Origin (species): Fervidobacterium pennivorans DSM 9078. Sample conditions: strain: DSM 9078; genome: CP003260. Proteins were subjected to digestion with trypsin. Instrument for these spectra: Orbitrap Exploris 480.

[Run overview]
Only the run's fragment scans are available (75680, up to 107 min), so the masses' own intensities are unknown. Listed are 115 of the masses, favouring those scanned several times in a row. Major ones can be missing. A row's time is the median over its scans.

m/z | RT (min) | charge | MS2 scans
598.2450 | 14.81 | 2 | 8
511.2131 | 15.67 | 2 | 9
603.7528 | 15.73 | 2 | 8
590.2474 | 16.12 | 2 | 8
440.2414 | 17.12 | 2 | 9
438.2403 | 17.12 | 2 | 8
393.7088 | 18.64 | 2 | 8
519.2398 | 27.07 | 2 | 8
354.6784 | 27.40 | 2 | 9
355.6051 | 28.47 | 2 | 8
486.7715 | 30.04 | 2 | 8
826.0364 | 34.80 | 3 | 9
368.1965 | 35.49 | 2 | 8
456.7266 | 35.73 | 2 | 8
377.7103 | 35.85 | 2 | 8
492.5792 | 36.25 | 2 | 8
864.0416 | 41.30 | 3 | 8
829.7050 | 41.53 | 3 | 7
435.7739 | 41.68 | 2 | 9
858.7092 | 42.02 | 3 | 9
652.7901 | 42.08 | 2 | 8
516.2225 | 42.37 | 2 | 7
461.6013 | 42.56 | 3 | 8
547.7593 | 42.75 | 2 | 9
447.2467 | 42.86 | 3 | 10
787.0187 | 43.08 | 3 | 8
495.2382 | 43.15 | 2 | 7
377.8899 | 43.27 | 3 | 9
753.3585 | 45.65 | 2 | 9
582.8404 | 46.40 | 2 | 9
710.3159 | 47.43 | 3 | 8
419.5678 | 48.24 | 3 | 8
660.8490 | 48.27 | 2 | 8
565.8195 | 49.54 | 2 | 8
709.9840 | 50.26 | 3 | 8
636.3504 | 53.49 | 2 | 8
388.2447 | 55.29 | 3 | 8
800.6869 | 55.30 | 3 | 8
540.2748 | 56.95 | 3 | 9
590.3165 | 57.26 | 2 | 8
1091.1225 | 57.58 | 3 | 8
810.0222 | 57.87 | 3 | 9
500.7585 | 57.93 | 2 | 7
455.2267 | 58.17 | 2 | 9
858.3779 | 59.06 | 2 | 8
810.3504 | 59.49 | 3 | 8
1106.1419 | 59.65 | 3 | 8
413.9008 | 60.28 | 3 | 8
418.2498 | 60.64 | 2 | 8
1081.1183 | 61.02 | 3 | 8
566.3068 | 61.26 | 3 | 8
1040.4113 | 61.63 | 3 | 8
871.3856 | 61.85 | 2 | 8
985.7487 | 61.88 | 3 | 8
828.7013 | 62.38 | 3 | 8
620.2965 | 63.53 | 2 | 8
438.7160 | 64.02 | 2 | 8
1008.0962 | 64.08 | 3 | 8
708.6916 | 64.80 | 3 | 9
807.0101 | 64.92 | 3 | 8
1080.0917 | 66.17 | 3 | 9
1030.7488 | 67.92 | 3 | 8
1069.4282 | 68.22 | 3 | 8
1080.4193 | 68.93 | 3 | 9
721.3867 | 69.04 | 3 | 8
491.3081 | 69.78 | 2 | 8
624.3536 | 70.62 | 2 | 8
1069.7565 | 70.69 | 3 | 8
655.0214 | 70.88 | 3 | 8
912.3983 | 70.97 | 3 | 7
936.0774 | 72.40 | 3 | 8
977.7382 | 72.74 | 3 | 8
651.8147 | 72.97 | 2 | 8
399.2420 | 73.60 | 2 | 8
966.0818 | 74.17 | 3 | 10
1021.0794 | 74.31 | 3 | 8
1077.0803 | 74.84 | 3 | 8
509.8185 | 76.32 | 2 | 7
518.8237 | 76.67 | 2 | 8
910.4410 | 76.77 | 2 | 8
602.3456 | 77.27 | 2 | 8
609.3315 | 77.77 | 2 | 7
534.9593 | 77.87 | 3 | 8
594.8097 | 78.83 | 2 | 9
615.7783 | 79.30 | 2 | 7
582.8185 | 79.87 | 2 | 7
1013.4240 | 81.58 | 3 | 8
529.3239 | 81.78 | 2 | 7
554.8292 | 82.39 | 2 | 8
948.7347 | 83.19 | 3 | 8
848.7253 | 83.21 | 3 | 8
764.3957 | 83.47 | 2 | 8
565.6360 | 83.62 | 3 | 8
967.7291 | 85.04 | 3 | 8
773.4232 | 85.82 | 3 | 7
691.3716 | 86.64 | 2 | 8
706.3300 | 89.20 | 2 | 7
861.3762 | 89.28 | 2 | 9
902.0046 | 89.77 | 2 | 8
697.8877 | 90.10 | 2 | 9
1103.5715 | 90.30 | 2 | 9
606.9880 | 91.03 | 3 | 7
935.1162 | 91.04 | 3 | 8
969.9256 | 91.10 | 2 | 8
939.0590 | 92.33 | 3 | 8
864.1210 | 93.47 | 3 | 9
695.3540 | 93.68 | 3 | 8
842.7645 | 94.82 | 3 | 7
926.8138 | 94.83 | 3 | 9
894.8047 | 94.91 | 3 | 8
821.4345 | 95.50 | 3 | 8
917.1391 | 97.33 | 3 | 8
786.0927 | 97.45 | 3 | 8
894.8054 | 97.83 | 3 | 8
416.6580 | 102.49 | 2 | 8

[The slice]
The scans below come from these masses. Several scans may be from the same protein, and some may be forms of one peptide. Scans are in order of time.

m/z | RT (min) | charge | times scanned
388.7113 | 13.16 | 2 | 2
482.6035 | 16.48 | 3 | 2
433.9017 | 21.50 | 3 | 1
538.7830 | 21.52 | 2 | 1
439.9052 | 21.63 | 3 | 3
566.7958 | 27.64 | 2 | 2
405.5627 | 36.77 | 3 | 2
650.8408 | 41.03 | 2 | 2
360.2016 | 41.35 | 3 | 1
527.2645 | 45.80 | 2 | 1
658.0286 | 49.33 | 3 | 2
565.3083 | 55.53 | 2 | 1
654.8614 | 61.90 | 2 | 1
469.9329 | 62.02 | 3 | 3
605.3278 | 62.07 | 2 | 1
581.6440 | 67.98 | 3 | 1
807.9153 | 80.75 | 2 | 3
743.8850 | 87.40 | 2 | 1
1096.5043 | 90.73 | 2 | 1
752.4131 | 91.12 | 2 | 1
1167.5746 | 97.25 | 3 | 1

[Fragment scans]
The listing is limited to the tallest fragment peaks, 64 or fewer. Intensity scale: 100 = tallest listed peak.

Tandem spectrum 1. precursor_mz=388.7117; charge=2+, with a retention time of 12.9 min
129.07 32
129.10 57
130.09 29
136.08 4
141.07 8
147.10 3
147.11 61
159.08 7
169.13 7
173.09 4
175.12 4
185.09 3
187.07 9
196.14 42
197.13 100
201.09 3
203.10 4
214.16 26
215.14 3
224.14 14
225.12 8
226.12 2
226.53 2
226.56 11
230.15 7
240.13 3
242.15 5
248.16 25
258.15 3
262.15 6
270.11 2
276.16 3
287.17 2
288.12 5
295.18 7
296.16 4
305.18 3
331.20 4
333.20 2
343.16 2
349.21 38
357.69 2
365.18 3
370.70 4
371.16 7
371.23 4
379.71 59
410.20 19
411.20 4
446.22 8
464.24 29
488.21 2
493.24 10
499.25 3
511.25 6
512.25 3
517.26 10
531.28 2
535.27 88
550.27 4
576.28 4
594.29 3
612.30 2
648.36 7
Assigned peaks:
- y5, 535.27
- y1, 147.11
- p-H2O(2+), 379.71
- y1-H2O, 129.10
- y3, 349.21
- y1-NH3, 130.09
- y4, 464.24
- a2, 214.16
- y2, 248.16
- b4-H2O, 410.20
- b2-H2O, 224.14
- y5-H2O, 517.26
- int(AD), 187.07
- b2-NH3, 225.12
- y4-H2O, 446.22
- y2-H2O, 230.15
- b3-H2O, 295.18
- y6, 648.36
- int(AD-CO), 159.08
- b5-H2O, 511.25
- int(ADT), 288.12
- b2, 242.15
- y3-H2O, 331.20
- b3-NH3, 296.16
- int(TT), 203.10
- int(TT-H2O), 185.09
- b6-H2O, 612.30
- int(ADT-H2O), 270.11
Peptide call: QIADTTK
Assignment confidence: 99%
Close rivals: none

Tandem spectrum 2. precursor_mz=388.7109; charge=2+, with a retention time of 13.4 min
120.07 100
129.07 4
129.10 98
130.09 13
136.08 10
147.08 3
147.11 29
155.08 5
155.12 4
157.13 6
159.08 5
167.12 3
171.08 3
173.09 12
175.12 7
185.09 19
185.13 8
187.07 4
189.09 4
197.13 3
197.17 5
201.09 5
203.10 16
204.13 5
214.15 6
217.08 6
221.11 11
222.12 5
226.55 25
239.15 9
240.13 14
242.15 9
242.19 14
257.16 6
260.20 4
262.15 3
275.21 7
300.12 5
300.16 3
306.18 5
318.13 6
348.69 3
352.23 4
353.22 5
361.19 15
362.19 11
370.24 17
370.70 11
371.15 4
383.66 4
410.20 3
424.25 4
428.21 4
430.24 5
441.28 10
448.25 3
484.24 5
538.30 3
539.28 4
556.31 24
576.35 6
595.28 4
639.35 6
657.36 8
Assigned peaks:
- y1, 120.07
- b5, 556.31
- b3, 370.24
- y2-H2O, 203.10
- b2-NH3, 240.13
- y2, 221.11
- b4, 441.28
- b2-H2O, 239.15
- b6, 657.36
- b6-H2O, 639.35
- y3-H2O, 318.13
- b2, 257.16
- b3-NH3, 353.22
- b5-NH3, 539.28
- b3-H2O, 352.23
- int(QIAD), 428.21
- b4-NH3, 424.25
- b5-H2O, 538.30
- int(IAD), 300.16
Peptide call: KQIADTT
Assignment confidence: 98%
Close rivals: none

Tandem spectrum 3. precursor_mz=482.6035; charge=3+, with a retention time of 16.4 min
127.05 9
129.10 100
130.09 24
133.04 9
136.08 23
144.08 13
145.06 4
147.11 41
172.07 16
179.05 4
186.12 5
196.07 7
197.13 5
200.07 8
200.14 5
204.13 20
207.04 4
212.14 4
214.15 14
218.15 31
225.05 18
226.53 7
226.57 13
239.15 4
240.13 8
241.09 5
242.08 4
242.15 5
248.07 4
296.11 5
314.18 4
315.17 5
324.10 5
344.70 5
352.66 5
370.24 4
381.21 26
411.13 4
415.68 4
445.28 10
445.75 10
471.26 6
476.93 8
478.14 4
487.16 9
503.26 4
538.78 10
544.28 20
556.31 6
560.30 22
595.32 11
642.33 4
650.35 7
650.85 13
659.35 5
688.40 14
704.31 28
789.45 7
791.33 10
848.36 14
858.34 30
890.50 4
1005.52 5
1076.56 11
Relative to scan 2, the neutral mass is about 669.38 Da heavier. Recurring here: scan 2's b3 and b5. Shifted by that mass: scan 2's y1 to 789.45 (y7 here), y2 to 890.50 (y8 here).
Assigned peaks:
- y1-H2O, 129.10
- y1, 147.11
- y1-NH3, 130.09
- y5, 560.30
- y2, 204.13
- y6, 688.40
- y12-NH3(2+), 650.85
- y11(2+), 595.32
- y10, 1076.56
- y10(2+), 538.78
- y4, 445.28
- y8(2+), 445.75
- p-NH3(3+), 476.93
- b2-NH3, 240.13
- b12(2+), 650.35
- y7, 789.45
- b5, 556.31
- y3-NH3, 315.17
- y6(2+), 344.70
- y9, 1005.52
- y12(2+), 659.35
- y2-H2O, 186.12
- y9(2+), 503.26
- y8, 890.50
- b2-H2O, 239.15
- b3, 370.24
- y3-H2O, 314.18
- b4-H2O(2+), 212.14
Peptide call: KQIADTTKDLQGK
Assignment confidence: 99%
Close rivals: none

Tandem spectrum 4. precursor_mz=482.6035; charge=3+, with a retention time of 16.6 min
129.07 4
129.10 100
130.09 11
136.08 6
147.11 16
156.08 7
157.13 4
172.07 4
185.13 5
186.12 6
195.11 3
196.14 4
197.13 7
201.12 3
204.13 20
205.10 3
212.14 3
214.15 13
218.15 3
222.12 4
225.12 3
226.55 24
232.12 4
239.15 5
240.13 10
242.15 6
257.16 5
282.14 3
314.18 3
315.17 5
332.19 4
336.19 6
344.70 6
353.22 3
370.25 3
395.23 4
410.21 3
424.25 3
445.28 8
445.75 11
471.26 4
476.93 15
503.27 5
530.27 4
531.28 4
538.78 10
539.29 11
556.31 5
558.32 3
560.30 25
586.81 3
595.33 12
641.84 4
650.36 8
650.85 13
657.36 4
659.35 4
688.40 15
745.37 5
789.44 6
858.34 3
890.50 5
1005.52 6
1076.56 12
Same precursor as scan 3 and at about the same time. Shared peaks include that scan's y8, y8(2+), y9, y9(2+), y10, y10(2+), y11(2+) and y12(2+).
Assigned peaks:
- y1-H2O, 129.10
- y5, 560.30
- y2, 204.13
- y1, 147.11
- p-NH3(3+), 476.93
- y6, 688.40
- int(QI-CO), 214.15
- y12-NH3(2+), 650.85
- y10, 1076.56
- y11(2+), 595.33
- b5-NH3, 539.29
- y1-NH3, 130.09
- y8(2+), 445.75
- y10(2+), 538.78
- b2-NH3, 240.13
- b12(2+), 650.36
- y4, 445.28
- y9, 1005.52
- y2-H2O, 186.12
- int(QI), 242.15
- y7, 789.44
- y6(2+), 344.70
- y6-NH3(2+), 336.19
- y8, 890.50
- y9(2+), 503.27
- y3-NH3, 315.17
- b2-H2O, 239.15
- b2, 257.16
- b5, 556.31
- int(IA), 185.13
- y12(2+), 659.35
- int(IA-CO), 157.13
- y7(2+), 395.23
- y3, 332.19
- b12-NH3(2+), 641.84
- y10-NH3(2+), 530.27
- b6, 657.36
- b4-H2O(2+), 212.14
- y3-H2O, 314.18
- y11-NH3(2+), 586.81
- b3, 370.25
- b3-NH3, 353.22
- b4-NH3, 424.25
Peptide call: KQIADTTKDLQGK
Assignment confidence: 99%
Close rivals: none

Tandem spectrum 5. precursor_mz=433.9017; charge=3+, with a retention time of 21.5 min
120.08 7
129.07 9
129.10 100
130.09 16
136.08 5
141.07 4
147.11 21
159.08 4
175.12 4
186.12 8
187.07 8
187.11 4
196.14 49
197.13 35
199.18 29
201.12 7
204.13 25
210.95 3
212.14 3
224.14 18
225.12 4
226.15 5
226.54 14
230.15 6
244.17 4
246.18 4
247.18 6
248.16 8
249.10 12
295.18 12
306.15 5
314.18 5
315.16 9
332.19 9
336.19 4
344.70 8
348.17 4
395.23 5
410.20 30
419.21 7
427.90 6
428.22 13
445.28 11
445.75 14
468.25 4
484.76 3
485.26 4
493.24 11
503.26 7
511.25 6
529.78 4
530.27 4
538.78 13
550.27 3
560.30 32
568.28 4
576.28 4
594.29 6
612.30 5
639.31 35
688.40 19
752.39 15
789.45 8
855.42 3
Assigned peaks: -
Peptide call: no confident match

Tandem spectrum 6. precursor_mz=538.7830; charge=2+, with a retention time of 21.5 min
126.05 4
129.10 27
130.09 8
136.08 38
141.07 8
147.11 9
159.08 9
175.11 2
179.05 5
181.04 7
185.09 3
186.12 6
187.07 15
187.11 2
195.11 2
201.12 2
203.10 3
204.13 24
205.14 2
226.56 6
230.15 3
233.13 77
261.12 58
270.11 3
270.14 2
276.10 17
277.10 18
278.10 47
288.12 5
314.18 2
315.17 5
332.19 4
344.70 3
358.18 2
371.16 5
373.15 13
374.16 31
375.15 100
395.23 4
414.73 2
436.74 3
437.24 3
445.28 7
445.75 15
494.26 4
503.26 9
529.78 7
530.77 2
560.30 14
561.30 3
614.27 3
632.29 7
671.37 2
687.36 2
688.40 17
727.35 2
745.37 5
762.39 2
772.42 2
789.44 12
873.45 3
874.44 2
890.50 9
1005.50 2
Compared with scan 3, the neutral mass is about 369.24 Da lighter. The peaks in common include that scan's y4, y5, y6, y6(2+), y7, y8, y8(2+) and y9(2+). Shifted by that mass: scan 3's b5 to 187.07 (b2 here).
Assigned peaks:
- y1-H2O, 129.10
- y2, 204.13
- y6, 688.40
- y8(2+), 445.75
- b2, 187.07
- y5, 560.30
- y7, 789.44
- y9(2+), 503.26
- y1, 147.11
- a2, 159.08
- y8, 890.50
- y1-NH3, 130.09
- y4, 445.28
- p-H2O(2+), 529.78
- b6, 632.29
- y2-H2O, 186.12
- b3, 288.12
- b4-H2O, 371.16
- b7, 745.37
- y3-NH3, 315.17
- y7(2+), 395.23
- y3, 332.19
- y9-H2O(2+), 494.26
- b3-H2O, 270.11
- y8-H2O(2+) isotope, 437.24
- y8-H2O(2+), 436.74
- y6(2+), 344.70
- b6-H2O, 614.27
- y2 isotope, 205.14
- y6-NH3, 671.37
- y2-NH3, 187.11
- y7-NH3, 772.42
- y3-H2O, 314.18
- b7-H2O, 727.35
Peptide call: ADTTKDLQGK
Assignment confidence: 99%
Close rivals: none

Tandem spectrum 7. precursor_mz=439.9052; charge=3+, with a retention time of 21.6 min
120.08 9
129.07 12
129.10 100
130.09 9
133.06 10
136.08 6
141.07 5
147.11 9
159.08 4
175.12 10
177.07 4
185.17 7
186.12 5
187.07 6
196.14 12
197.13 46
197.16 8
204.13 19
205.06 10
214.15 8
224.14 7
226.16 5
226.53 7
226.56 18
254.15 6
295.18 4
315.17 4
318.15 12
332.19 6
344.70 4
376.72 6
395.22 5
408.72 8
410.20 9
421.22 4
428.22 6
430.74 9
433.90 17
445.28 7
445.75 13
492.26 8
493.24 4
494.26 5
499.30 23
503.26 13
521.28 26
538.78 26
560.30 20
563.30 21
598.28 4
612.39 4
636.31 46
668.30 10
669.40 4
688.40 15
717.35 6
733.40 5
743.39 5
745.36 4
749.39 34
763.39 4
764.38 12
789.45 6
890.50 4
Compared with scan 3, this peptide measures about 128.09 Da lighter. Recurring here: that scan's y5, y6, y6(2+), y7, y8, y8(2+), y9(2+) and y10(2+). Moved by the same mass: scan 3's b5 to 428.22 (b4 here).
Assigned peaks:
- y1-H2O, 129.10
- y10(2+), 538.78
- y5, 560.30
- y2, 204.13
- p-H2O(3+), 433.90
- y6, 688.40
- y9(2+), 503.26
- y8(2+), 445.75
- y1-NH3, 130.09
- b4-H2O, 410.20
- y1, 147.11
- a2, 214.15
- y4, 445.28
- b2-H2O, 224.14
- b4, 428.22
- y7, 789.45
- y3, 332.19
- y9-H2O(2+), 494.26
- y2-H2O, 186.12
- y6(2+), 344.70
- y8, 890.50
- y3-NH3, 315.17
- b3-H2O, 295.18
Peptide call: QIADTTKDLQGK
Assignment confidence: 99%
Close rivals: none
Another precursor seems to contribute: M(+15.99)GIAAVM(+15.99)R (2+, m/z 440.72): y1 175.12, b2 205.06, b3 318.15, y3 421.22, y4 492.26, y5 563.30, y7 733.40

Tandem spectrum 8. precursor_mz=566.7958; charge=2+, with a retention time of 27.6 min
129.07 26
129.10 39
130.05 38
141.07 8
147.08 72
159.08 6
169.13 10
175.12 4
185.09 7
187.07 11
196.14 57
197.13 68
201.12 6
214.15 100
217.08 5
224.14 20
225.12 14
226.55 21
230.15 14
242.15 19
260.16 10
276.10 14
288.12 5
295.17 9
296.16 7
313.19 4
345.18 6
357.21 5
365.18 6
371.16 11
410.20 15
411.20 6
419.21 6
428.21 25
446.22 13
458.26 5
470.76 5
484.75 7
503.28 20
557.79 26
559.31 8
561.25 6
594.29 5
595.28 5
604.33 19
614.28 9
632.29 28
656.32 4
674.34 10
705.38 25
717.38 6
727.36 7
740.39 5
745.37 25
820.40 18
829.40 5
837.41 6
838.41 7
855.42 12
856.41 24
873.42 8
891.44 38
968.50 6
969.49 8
Against scan 7, this peptide measures about 185.12 Da lighter. The peaks in common include that scan's b4. Shifted by that mass: that scan's y3 to 147.08 (y1 here), y4 to 260.16 (y2 here), y6 to 503.28 (y4 here), y7 to 604.33 (y5 here), y8 to 705.38 (y6 here).
Assigned peaks:
- a2, 214.15
- y1, 147.08
- y8, 891.44
- y1-NH3, 130.05
- y1-H2O, 129.07
- p-H2O(2+), 557.79
- y6, 705.38
- b4, 428.21
- b8-NH3, 856.41
- y4, 503.28
- b2-H2O, 224.14
- b2, 242.15
- y5, 604.33
- y7, 820.40
- b4-H2O, 410.20
- int(TK), 230.15
- b2-NH3, 225.12
- y8(2+), 446.22
- b8-H2O, 855.42
- int(AD), 187.07
- y2, 260.16
- b3-H2O, 295.17
- b9-NH3, 969.49
- b9-H2O(2+), 484.75
- b3-NH3, 296.16
- int(TKD), 345.18
- b9-H2O, 968.50
- int(AD-CO), 159.08
- int(ADT), 288.12
- int(KDL), 357.21
- b7-H2O, 740.39
- int(DT), 217.08
- int(TKDL), 458.26
- b3, 313.19
Peptide call: QIADTTKDLQ
Assignment confidence: 99%
Close rivals: none

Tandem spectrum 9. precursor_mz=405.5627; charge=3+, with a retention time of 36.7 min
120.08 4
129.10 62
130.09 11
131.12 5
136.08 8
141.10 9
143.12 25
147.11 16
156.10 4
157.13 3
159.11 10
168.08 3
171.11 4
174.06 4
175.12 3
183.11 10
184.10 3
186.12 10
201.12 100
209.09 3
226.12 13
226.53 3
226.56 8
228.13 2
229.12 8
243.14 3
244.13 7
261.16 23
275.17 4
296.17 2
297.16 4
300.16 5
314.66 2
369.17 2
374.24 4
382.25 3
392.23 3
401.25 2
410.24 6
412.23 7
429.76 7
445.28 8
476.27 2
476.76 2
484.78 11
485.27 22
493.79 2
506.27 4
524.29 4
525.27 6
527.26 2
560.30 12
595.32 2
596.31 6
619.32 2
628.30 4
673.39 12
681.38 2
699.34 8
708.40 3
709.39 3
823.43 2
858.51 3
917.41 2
Assigned peaks:
- a2, 201.12
- y1-H2O, 129.10
- y2, 261.16
- y9-NH3(2+), 485.27
- y1, 147.11
- y6, 673.39
- y5, 560.30
- y1-NH3, 130.09
- y9-H2O(2+), 484.78
- int(GK), 186.12
- y4, 445.28
- b2, 229.12
- y2-NH3, 244.13
- y8(2+), 429.76
- b5-NH3, 525.27
- int(IDA), 300.16
- y3, 374.24
- y8, 858.51
- y2-H2O, 243.14
- int(IN), 228.13
- b8-H2O, 823.43
- y7(2+), 401.25
- y9(2+), 493.79
Peptide call: DLQGKIDAINK
Assignment confidence: 99%
Close rivals: none

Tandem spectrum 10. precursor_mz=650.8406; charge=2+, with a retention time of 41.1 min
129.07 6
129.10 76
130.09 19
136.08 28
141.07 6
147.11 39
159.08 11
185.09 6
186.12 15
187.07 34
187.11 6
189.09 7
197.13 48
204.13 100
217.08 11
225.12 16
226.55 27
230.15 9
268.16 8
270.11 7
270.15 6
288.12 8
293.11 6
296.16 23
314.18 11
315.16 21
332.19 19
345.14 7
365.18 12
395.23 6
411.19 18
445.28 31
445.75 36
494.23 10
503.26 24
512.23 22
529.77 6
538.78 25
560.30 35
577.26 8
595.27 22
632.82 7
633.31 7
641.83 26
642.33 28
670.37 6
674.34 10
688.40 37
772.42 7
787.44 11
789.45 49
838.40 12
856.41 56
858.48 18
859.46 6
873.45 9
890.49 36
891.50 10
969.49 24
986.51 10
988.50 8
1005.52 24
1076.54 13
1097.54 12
Relative to scan 7, this peptide measures about 17.03 Da lighter. Shared peaks include scan 7's y4, y5, y6, y7, y8, y8(2+), y9(2+) and y10(2+). Shifted by that mass: that scan's b4 to 411.19.
Assigned peaks:
- y2, 204.13
- y1-H2O, 129.10
- b8, 856.41
- y7, 789.45
- a2, 197.13
- y1, 147.11
- y6, 688.40
- y8(2+), 445.75
- y8, 890.49
- y5, 560.30
- int(AD), 187.07
- y4, 445.28
- p-NH3(2+), 642.33
- p-H2O(2+), 641.83
- y10(2+), 538.78
- y9(2+), 503.26
- y9, 1005.52
- b9, 969.49
- b3, 296.16
- b5, 512.23
- b6-H2O, 595.27
- y3-NH3, 315.16
- y1-NH3, 130.09
- y3, 332.19
- b4, 411.19
- b2, 225.12
- y2-H2O, 186.12
- b10, 1097.54
- y3-H2O, 314.18
- int(AD-CO), 159.08
- int(DT), 217.08
- int(TK), 230.15
- a3, 268.16
- int(ADT), 288.12
- y9-NH3, 988.50
- y7-NH3, 772.42
- int(ADT-H2O), 270.11
- int(DT-CO), 189.09
- y10-H2O(2+), 529.77
- y7(2+), 395.23
- y2-NH3, 187.11
Peptide call: (-17.03)-QIADTTKDLQGK
Assignment confidence: 99%
Close rivals: none

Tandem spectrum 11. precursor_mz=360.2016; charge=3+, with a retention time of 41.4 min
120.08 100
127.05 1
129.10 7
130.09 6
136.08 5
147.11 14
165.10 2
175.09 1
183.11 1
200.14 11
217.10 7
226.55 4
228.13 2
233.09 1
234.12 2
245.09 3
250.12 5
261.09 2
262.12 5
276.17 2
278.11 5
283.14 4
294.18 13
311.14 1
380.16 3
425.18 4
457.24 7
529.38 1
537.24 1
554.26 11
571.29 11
Assigned peaks:
- y1, 147.11
- y3-NH3(2+), 200.14
- y1-H2O, 129.10
- y1-NH3, 130.09
- Y immonium, 136.08
- y4, 529.38
Peptide call: GDVDYLLRK
Assignment confidence: 40%
Close rivals: something unlisted (60%)

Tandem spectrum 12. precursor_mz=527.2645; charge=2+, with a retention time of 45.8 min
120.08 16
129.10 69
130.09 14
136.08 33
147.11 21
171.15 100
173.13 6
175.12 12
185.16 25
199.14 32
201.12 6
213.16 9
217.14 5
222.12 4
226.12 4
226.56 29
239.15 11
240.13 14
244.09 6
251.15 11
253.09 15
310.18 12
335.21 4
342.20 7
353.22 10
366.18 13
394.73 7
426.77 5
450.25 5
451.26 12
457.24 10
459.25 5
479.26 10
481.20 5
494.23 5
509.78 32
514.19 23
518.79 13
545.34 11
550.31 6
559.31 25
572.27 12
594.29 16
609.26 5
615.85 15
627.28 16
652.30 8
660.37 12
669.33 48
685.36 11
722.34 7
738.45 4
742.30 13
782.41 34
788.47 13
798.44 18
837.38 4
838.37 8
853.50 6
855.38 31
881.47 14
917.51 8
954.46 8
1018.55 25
Assigned peaks:
- a2, 171.15
- b2, 199.14
- y7, 855.38
- y4, 514.19
- y5, 627.28
- y6, 742.30
- int(DLH), 366.18
- int(LDLH), 479.26
- y7-NH3, 838.37
- y8, 954.46
- int(LDL), 342.20
- y2-H2O, 244.09
- int(LHDQ), 494.23
- y5-H2O, 609.26
- y7-H2O, 837.38
Peptide call: VVLDLHDQD
Assignment confidence: 99%
Close rivals: none

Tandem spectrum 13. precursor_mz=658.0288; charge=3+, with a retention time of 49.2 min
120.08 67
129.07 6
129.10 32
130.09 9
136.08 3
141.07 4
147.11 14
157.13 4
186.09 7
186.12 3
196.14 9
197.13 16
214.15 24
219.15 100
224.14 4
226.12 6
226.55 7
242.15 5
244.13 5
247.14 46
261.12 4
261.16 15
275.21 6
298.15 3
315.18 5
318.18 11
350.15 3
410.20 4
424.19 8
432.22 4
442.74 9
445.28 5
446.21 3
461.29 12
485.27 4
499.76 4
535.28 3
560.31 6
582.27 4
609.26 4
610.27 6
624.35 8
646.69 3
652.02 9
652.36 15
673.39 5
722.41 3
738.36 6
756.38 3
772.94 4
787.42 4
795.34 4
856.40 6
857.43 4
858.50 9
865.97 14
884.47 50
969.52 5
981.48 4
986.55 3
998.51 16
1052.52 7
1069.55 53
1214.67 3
Against scan 7, the neutral mass is about 654.37 Da heavier. Shared peaks include that scan's y1. Shifted by that mass, divided by the ion's charge: that scan's y2 to 858.50 (y8 here), y5 to 1214.67 (y11 here), y8(2+) to 772.94 (y14(2+) here), y10(2+) to 865.97 (y16(2+) here).
Assigned peaks:
- y1-H2O, 129.10
- a2, 214.15
- p-NH3(3+), 652.36
- y2, 261.16
- y1, 147.11
- y16(2+), 865.97
- y8, 858.50
- p-H2O(3+), 652.02
- y1-NH3, 130.09
- y5, 560.31
- b8-NH3, 856.40
- y4, 445.28
- b2, 242.15
- y2-NH3, 244.13
- y6, 673.39
- y14(2+), 772.94
- y9-NH3(2+), 485.27
- b4-H2O, 410.20
- b2-H2O, 224.14
- y11, 1214.67
- y13(2+), 722.41
Peptide call: QIADTTKDLQGKIDAINK
Assignment confidence: 99%
Close rivals: none

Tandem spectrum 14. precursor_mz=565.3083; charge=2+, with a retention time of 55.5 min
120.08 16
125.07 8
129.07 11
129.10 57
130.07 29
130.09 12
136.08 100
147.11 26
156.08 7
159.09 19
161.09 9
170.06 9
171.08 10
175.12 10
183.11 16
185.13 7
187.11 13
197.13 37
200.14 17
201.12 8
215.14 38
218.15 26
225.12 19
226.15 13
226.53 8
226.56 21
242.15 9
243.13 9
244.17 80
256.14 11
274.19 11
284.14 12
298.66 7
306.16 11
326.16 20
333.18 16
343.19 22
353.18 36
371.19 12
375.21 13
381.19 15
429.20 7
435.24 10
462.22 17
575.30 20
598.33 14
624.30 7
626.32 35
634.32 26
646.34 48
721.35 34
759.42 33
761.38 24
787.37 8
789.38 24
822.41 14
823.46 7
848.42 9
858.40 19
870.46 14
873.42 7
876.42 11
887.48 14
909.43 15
Assigned peaks:
- y1-H2O, 129.10
- y6, 646.34
- a2, 215.14
- b3-H2O, 353.18
- y7, 759.42
- y2, 218.15
- y1, 147.11
- y5, 575.30
- b2-H2O, 225.12
- y4, 462.22
- y2-H2O, 200.14
- y3, 333.18
- y8-NH3, 870.46
- y8, 887.48
- y1-NH3, 130.09
- b3, 371.19
- y8-H2O(2+), 435.24
- b2, 243.13
- y2-NH3, 201.12
- int(ALED), 429.20
Peptide call: ELQIALEDAK
Assignment confidence: 99%
Close rivals: none

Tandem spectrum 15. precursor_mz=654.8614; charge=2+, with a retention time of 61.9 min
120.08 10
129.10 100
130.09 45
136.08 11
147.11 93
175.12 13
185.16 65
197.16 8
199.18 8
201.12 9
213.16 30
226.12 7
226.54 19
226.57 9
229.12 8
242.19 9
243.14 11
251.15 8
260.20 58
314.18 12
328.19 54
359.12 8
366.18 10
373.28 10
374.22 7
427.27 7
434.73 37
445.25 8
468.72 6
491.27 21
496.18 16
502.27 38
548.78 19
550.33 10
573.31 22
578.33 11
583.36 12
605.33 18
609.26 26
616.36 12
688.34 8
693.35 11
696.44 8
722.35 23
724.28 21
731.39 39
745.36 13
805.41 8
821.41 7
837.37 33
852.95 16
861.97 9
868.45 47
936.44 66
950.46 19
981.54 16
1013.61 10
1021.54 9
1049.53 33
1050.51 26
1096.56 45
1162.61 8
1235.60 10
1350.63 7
Assigned peaks:
- y1-H2O, 129.10
- y1, 147.11
- b8, 936.44
- a2, 185.16
- y2, 260.20
- b3, 328.19
- y7, 868.45
- y1-NH3, 130.09
- y9, 1096.56
- y6, 731.39
- y7(2+), 434.73
- b9, 1049.53
- b2, 213.16
- y8(2+), 491.27
- y9(2+), 548.78
- y10(2+), 605.33
- y8, 981.54
- int(HDQD), 496.18
- y5, 616.36
- b5, 578.33
- b6, 693.35
- int(DLH), 366.18
- y3, 373.28
- a5, 550.33
- a9, 1021.54
- int(LD-CO), 201.12
- y2-H2O, 242.19
- int(DQD), 359.12
- b10, 1162.61
- int(LD), 229.12
- int(LH), 251.15
- b7, 821.41
- b8(2+), 468.72
Peptide call: VLDLHDQDIIK
Assignment confidence: 99%
Close rivals: none

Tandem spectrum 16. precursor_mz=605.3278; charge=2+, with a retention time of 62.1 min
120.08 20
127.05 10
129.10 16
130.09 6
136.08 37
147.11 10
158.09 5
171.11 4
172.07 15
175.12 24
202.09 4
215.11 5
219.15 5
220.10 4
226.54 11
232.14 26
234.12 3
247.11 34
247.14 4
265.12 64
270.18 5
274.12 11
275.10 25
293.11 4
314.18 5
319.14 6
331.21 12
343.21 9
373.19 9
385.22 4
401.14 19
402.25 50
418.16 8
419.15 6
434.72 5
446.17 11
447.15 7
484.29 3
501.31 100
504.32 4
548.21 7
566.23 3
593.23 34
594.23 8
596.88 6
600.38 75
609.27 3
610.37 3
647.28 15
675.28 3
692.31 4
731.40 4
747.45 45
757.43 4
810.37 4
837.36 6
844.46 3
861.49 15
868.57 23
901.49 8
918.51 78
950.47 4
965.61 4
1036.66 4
Relative to scan 15, the neutral mass is about 99.07 Da lighter. Recurring here: scan 15's y1, y6 and y7(2+). Shifted by that mass: that scan's b8 to 837.36 (b7 here), b9 to 950.47 (b8 here).
Assigned peaks:
- y1-H2O, 129.10
- y1, 147.11
- b7, 837.36
- y1-NH3, 130.09
- y7(2+), 434.72
- b8, 950.47
- y6, 731.40
Peptide call: LDLHDQDIIK
Assignment confidence: 60%
Close rivals: something unlisted (40%)

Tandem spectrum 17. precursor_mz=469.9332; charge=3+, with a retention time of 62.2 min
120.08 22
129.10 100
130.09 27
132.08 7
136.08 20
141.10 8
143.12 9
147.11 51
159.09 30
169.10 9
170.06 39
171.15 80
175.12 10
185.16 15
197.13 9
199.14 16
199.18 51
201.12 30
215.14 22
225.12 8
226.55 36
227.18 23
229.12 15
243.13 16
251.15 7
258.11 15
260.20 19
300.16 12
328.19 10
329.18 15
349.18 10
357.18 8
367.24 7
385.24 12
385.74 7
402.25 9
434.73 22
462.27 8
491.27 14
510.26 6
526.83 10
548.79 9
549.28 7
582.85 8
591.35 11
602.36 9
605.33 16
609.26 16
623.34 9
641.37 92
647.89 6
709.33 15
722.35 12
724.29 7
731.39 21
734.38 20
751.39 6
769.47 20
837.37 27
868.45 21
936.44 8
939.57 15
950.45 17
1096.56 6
Against scan 15, this peptide measures about 99.07 Da heavier. Recurring here: that scan's y2, y6, y7, y7(2+), y8(2+), y9, y9(2+) and y10(2+).
Assigned peaks:
- y1-H2O, 129.10
- a2, 171.15
- y1, 147.11
- y1-NH3, 130.09
- y7(2+), 434.73
- y6, 731.39
- y7, 868.45
- y2, 260.20
- b2, 199.14
- y10(2+), 605.33
- y8(2+), 491.27
- int(VLD), 328.19
- y9(2+), 548.79
- int(QDI), 357.18
- y9, 1096.56
Peptide call: VVLDLHDQDIIK
Assignment confidence: 99%
Close rivals: none

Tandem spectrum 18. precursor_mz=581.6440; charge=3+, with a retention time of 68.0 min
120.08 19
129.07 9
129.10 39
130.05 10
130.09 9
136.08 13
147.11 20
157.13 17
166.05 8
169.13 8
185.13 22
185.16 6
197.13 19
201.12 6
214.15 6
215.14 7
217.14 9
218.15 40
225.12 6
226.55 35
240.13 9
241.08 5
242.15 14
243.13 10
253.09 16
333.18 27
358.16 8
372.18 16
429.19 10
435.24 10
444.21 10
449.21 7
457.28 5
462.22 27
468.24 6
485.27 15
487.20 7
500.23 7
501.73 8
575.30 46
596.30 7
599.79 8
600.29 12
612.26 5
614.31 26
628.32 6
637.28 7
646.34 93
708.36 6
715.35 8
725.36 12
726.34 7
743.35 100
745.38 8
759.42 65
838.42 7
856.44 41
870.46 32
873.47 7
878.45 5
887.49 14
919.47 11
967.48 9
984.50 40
Relative to scan 14, this peptide measures about 613.31 Da heavier. Recurring here: scan 14's y1, y2, y3, y4, y5, y6, y7 and y8. Moved by the same mass: that scan's b2 to 856.44 (b7 here), b3 to 984.50 (b8 here).
Assigned peaks:
- b6, 743.35
- y6, 646.34
- y7, 759.42
- y5, 575.30
- b7, 856.44
- b8, 984.50
- y2, 218.15
- y1-H2O, 129.10
- y8-NH3, 870.46
- y3, 333.18
- y4, 462.22
- b5, 614.31
- int(IA), 185.13
- y1, 147.11
- b2-H2O(2+), 120.08
- int(IA-CO), 157.13
- b3, 372.18
- b4, 485.27
- y8, 887.49
- int(LQ), 242.15
- y8-H2O(2+), 435.24
- y4-H2O, 444.21
- int(ALED), 429.19
- int(IE), 243.13
- y1-NH3, 130.09
- b8-NH3, 967.48
- b2-NH3, 240.13
- int(DIE), 358.16
- int(DIEE), 487.20
- int(IE-CO), 215.14
- b5-H2O, 596.30
- b7-H2O, 838.42
- int(EELQ), 500.23
- int(LQ-CO), 214.15
- b4-NH3, 468.24
- int(IE-H2O), 225.12
- y2-NH3, 201.12
- a4, 457.28
Peptide call: KQDIEELQIALEDAK
Assignment confidence: 99%
Close rivals: none

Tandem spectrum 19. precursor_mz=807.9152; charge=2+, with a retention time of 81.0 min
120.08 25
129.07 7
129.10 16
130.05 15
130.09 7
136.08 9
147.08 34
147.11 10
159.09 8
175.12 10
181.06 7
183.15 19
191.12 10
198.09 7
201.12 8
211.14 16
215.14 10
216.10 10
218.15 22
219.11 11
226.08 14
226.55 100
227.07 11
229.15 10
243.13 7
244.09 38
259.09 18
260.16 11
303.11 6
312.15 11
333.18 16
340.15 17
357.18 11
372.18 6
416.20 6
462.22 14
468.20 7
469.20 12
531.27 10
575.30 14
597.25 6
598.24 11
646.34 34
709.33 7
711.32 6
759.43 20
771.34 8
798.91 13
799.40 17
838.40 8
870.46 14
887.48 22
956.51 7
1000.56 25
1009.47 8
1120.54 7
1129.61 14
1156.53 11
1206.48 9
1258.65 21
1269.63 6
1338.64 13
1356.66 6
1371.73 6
Compared with scan 18, the neutral mass is about 128.09 Da lighter. Recurring here: scan 18's y1, y2, y3, y4, y5, y6, y7 and y8. Shifted by that mass: scan 18's b3 to 244.09 (b2 here), b4 to 357.18 (b3 here).
Assigned peaks:
- b2, 244.09
- y6, 646.34
- y9, 1000.56
- y2, 218.15
- y8, 887.48
- y11, 1258.65
- y7, 759.43
- int(EE), 259.09
- p-NH3(2+), 799.40
- b3-NH3, 340.15
- y3, 333.18
- y1-H2O, 129.10
- y5, 575.30
- y4, 462.22
- y8-NH3, 870.46
- y10, 1129.61
- b2-H2O, 226.08
- p-H2O(2+), 798.91
- b4-NH3, 469.20
- b2-NH3, 227.07
- b3, 357.18
- int(IE-CO), 215.14
- a2, 216.10
- y1, 147.11
- b7-H2O, 838.40
- y2-NH3, 201.12
- y1-NH3, 130.09
- int(IE), 243.13
- b4-H2O, 468.20
- b6-NH3, 711.32
- b5-H2O, 597.25
- y12, 1371.73
- int(IEE), 372.18
Peptide call: QDIEELQIALEDAK
Assignment confidence: 99%
Close rivals: none

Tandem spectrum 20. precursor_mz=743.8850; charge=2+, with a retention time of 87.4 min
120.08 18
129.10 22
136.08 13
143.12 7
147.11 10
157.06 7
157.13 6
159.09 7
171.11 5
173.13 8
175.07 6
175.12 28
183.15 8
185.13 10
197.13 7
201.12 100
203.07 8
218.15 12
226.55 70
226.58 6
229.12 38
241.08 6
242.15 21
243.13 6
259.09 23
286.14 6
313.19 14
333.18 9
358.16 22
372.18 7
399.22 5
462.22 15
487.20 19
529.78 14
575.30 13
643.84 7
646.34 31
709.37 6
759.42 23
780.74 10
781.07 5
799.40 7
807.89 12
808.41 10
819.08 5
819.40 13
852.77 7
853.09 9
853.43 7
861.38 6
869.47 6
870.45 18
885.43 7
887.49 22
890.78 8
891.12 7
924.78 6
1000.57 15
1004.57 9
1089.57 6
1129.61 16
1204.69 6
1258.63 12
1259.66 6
Against scan 19, the neutral mass is about 128.06 Da lighter. The peaks in common include scan 19's y3, y4, y5, y6, y7, y8, y9 and y10. Shifted by that mass: that scan's b3 to 229.12 (b2 here).
Assigned peaks:
- a2, 201.12
- b2, 229.12
- y6, 646.34
- y7, 759.42
- int(EE), 259.09
- y1-H2O, 129.10
- b3, 358.16
- y8, 887.49
- int(LQ), 242.15
- b4, 487.20
- y8-NH3, 870.45
- y10, 1129.61
- y9, 1000.57
- y4, 462.22
- int(QIA), 313.19
- y5, 575.30
- y2, 218.15
- int(IA), 185.13
- y1, 147.11
- y3, 333.18
- int(IEE), 372.18
- int(IA-CO), 157.13
- int(IE), 243.13
- y8-H2O, 869.47
- int(EE-H2O), 241.08
Peptide call: DIEELQIALEDAK
Assignment confidence: 99%
Close rivals: none

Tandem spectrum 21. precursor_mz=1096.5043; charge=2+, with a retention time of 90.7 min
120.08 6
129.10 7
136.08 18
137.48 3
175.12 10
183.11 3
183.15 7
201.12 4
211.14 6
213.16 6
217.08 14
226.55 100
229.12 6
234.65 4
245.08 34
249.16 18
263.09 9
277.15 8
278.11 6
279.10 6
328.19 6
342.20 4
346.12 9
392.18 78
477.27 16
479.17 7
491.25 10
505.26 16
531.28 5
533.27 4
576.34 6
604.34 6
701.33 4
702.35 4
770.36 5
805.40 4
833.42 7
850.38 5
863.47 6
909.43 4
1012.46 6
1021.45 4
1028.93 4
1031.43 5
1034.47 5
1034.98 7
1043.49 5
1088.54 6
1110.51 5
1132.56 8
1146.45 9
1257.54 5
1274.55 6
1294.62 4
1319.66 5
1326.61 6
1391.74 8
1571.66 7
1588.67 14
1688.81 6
Assigned peaks:
- b3, 392.18
- y2-H2O, 245.08
- Y immonium, 136.08
- a2, 249.16
- a4, 477.27
- b4, 505.26
- y13, 1588.67
- int(TDE), 346.12
- y9, 1146.45
- y2, 263.09
- b2, 277.15
- y13-NH3, 1571.66
- y4, 479.17
- int(DLV), 328.19
- F immonium, 120.08
- b5, 604.34
- a5, 576.34
- y8, 1031.43
- b7, 805.40
Peptide call: LYDLVNSLQDKFNYTDED
Assignment confidence: 99%
Close rivals: none

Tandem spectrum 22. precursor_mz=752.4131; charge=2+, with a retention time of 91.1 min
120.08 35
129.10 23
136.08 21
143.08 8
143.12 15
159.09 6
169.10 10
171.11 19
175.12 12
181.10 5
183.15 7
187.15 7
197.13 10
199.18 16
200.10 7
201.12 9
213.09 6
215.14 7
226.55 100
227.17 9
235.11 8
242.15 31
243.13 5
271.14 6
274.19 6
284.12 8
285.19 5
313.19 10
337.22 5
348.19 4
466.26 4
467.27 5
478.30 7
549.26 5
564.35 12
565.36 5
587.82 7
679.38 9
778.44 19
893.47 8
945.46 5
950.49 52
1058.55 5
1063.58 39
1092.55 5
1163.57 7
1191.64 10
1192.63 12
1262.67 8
Assigned peaks:
- y8, 950.49
- y9, 1063.58
- b3, 242.15
- Y immonium, 136.08
- b2, 171.11
- y6, 778.44
- int(LL-CO), 199.18
- a2, 143.12
- y10 isotope, 1192.63
- y4, 564.35
- y1, 175.12
- b4, 313.19
- y10, 1191.64
- int(LL), 227.17
- y5, 679.38
- y11, 1262.67
- int(AA), 143.08
- y7, 893.47
- int(AQ), 200.10
- int(AAQ), 271.14
- a4, 285.19
Peptide call: GLAAQLGDVDYLLR
Assignment confidence: 99%
Close rivals: none

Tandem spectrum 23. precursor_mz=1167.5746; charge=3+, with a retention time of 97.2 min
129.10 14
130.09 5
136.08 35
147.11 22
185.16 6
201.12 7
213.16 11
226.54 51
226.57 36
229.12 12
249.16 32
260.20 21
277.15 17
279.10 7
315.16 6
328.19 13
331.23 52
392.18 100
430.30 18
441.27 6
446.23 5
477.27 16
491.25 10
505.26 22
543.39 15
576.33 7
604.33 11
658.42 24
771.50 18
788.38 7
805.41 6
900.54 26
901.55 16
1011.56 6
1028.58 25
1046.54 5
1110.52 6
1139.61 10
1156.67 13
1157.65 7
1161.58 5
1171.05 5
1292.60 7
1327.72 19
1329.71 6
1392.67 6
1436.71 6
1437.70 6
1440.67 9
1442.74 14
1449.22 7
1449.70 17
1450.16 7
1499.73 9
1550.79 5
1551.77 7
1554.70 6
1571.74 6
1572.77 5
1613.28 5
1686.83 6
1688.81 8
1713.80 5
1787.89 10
Compared with scan 21, this peptide measures about 1308.71 Da heavier. Shared peaks include scan 21's b2, b3, b4, b5 and b7. Shifted by that mass: that scan's y4 to 1787.89 (y16 here).
Assigned peaks:
- b3, 392.18
- y3, 331.23
- Y immonium, 136.08
- a2, 249.16
- y8, 900.54
- y9, 1028.58
- y6, 658.42
- b4, 505.26
- y1, 147.11
- y2, 260.20
- y12, 1327.72
- y7, 771.50
- y4, 430.30
- b2, 277.15
- y5, 543.39
- y13, 1442.74
- y1-H2O, 129.10
- int(DLV), 328.19
- y10, 1156.67
- int(DL), 229.12
- b5, 604.33
- int(LV), 213.16
- int(YDLV), 491.25
- y10-NH3, 1139.61
- y16, 1787.89
- y25-NH3(2+), 1440.67
- int(SL), 201.12
- b22-NH3(2+), 1292.60
- int(YD), 279.10
- a5, 576.33
- y25(2+), 1449.22
- b7-NH3, 788.38
- b7, 805.41
- y9-NH3, 1011.56
- int(IDLV), 441.27
- int(NSL), 315.16
- y15, 1686.83
- int(LV-CO), 185.16
- b10, 1161.58
- b13, 1550.79
- y1-NH3, 130.09
- b9, 1046.54
Peptide call: LYDLVNSLQDKFNYTDEDGNQQEIDLVALK
Assignment confidence: 99%
Close rivals: none

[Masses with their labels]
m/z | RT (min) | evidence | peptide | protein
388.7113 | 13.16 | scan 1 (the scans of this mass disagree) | QIADTTK | S-layer protein (H9UEM9)
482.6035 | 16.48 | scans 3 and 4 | KQIADTTKDLQGK | S-layer protein (H9UEM9)
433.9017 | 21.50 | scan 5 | not assigned | -
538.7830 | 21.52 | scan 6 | ADTTKDLQGK | S-layer protein (H9UEM9)
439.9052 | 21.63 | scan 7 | QIADTTKDLQGK | S-layer protein (H9UEM9)
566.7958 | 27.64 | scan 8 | QIADTTKDLQ | S-layer protein (H9UEM9)
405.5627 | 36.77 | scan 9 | DLQGKIDAINK | S-layer protein (H9UEM9)
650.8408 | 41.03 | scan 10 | (-17.03)-QIADTTKDLQGK | S-layer protein (H9UEM9)
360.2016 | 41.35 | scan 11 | GDVDYLLRK (only a guess) | S-layer protein (H9UEM9), if the peptide is right
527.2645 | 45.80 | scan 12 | VVLDLHDQD | S-layer protein (H9UEM9)
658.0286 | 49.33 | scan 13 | QIADTTKDLQGKIDAINK | S-layer protein (H9UEM9)
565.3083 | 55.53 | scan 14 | ELQIALEDAK | S-layer protein (H9UEM9)
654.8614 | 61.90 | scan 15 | VLDLHDQDIIK | S-layer protein (H9UEM9)
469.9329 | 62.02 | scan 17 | VVLDLHDQDIIK | S-layer protein (H9UEM9)
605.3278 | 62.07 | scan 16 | LDLHDQDIIK (uncertain) | S-layer protein (H9UEM9), if the peptide is right
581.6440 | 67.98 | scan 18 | KQDIEELQIALEDAK | S-layer protein (H9UEM9)
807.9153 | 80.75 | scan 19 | QDIEELQIALEDAK | S-layer protein (H9UEM9)
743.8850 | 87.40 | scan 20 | DIEELQIALEDAK | S-layer protein (H9UEM9)
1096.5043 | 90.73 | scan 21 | LYDLVNSLQDKFNYTDED | S-layer protein (H9UEM9)
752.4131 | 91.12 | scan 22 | GLAAQLGDVDYLLR | S-layer protein (H9UEM9)
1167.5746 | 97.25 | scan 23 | LYDLVNSLQDKFNYTDEDGNQQEIDLVALK | S-layer protein (H9UEM9)

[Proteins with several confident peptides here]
- Scans 1, 2, 3, 4, 6, 7, 8, 9, 10, 12, 13, 14, 15, 17, 18, 19, 20, 21, 22 and 23: 18 peptides of S-layer protein (Ferpe_1923, H9UEM9). These scans cover residues 89-145 and 157-189 of its 429 residues. Scans 11 and 16 may belong here too.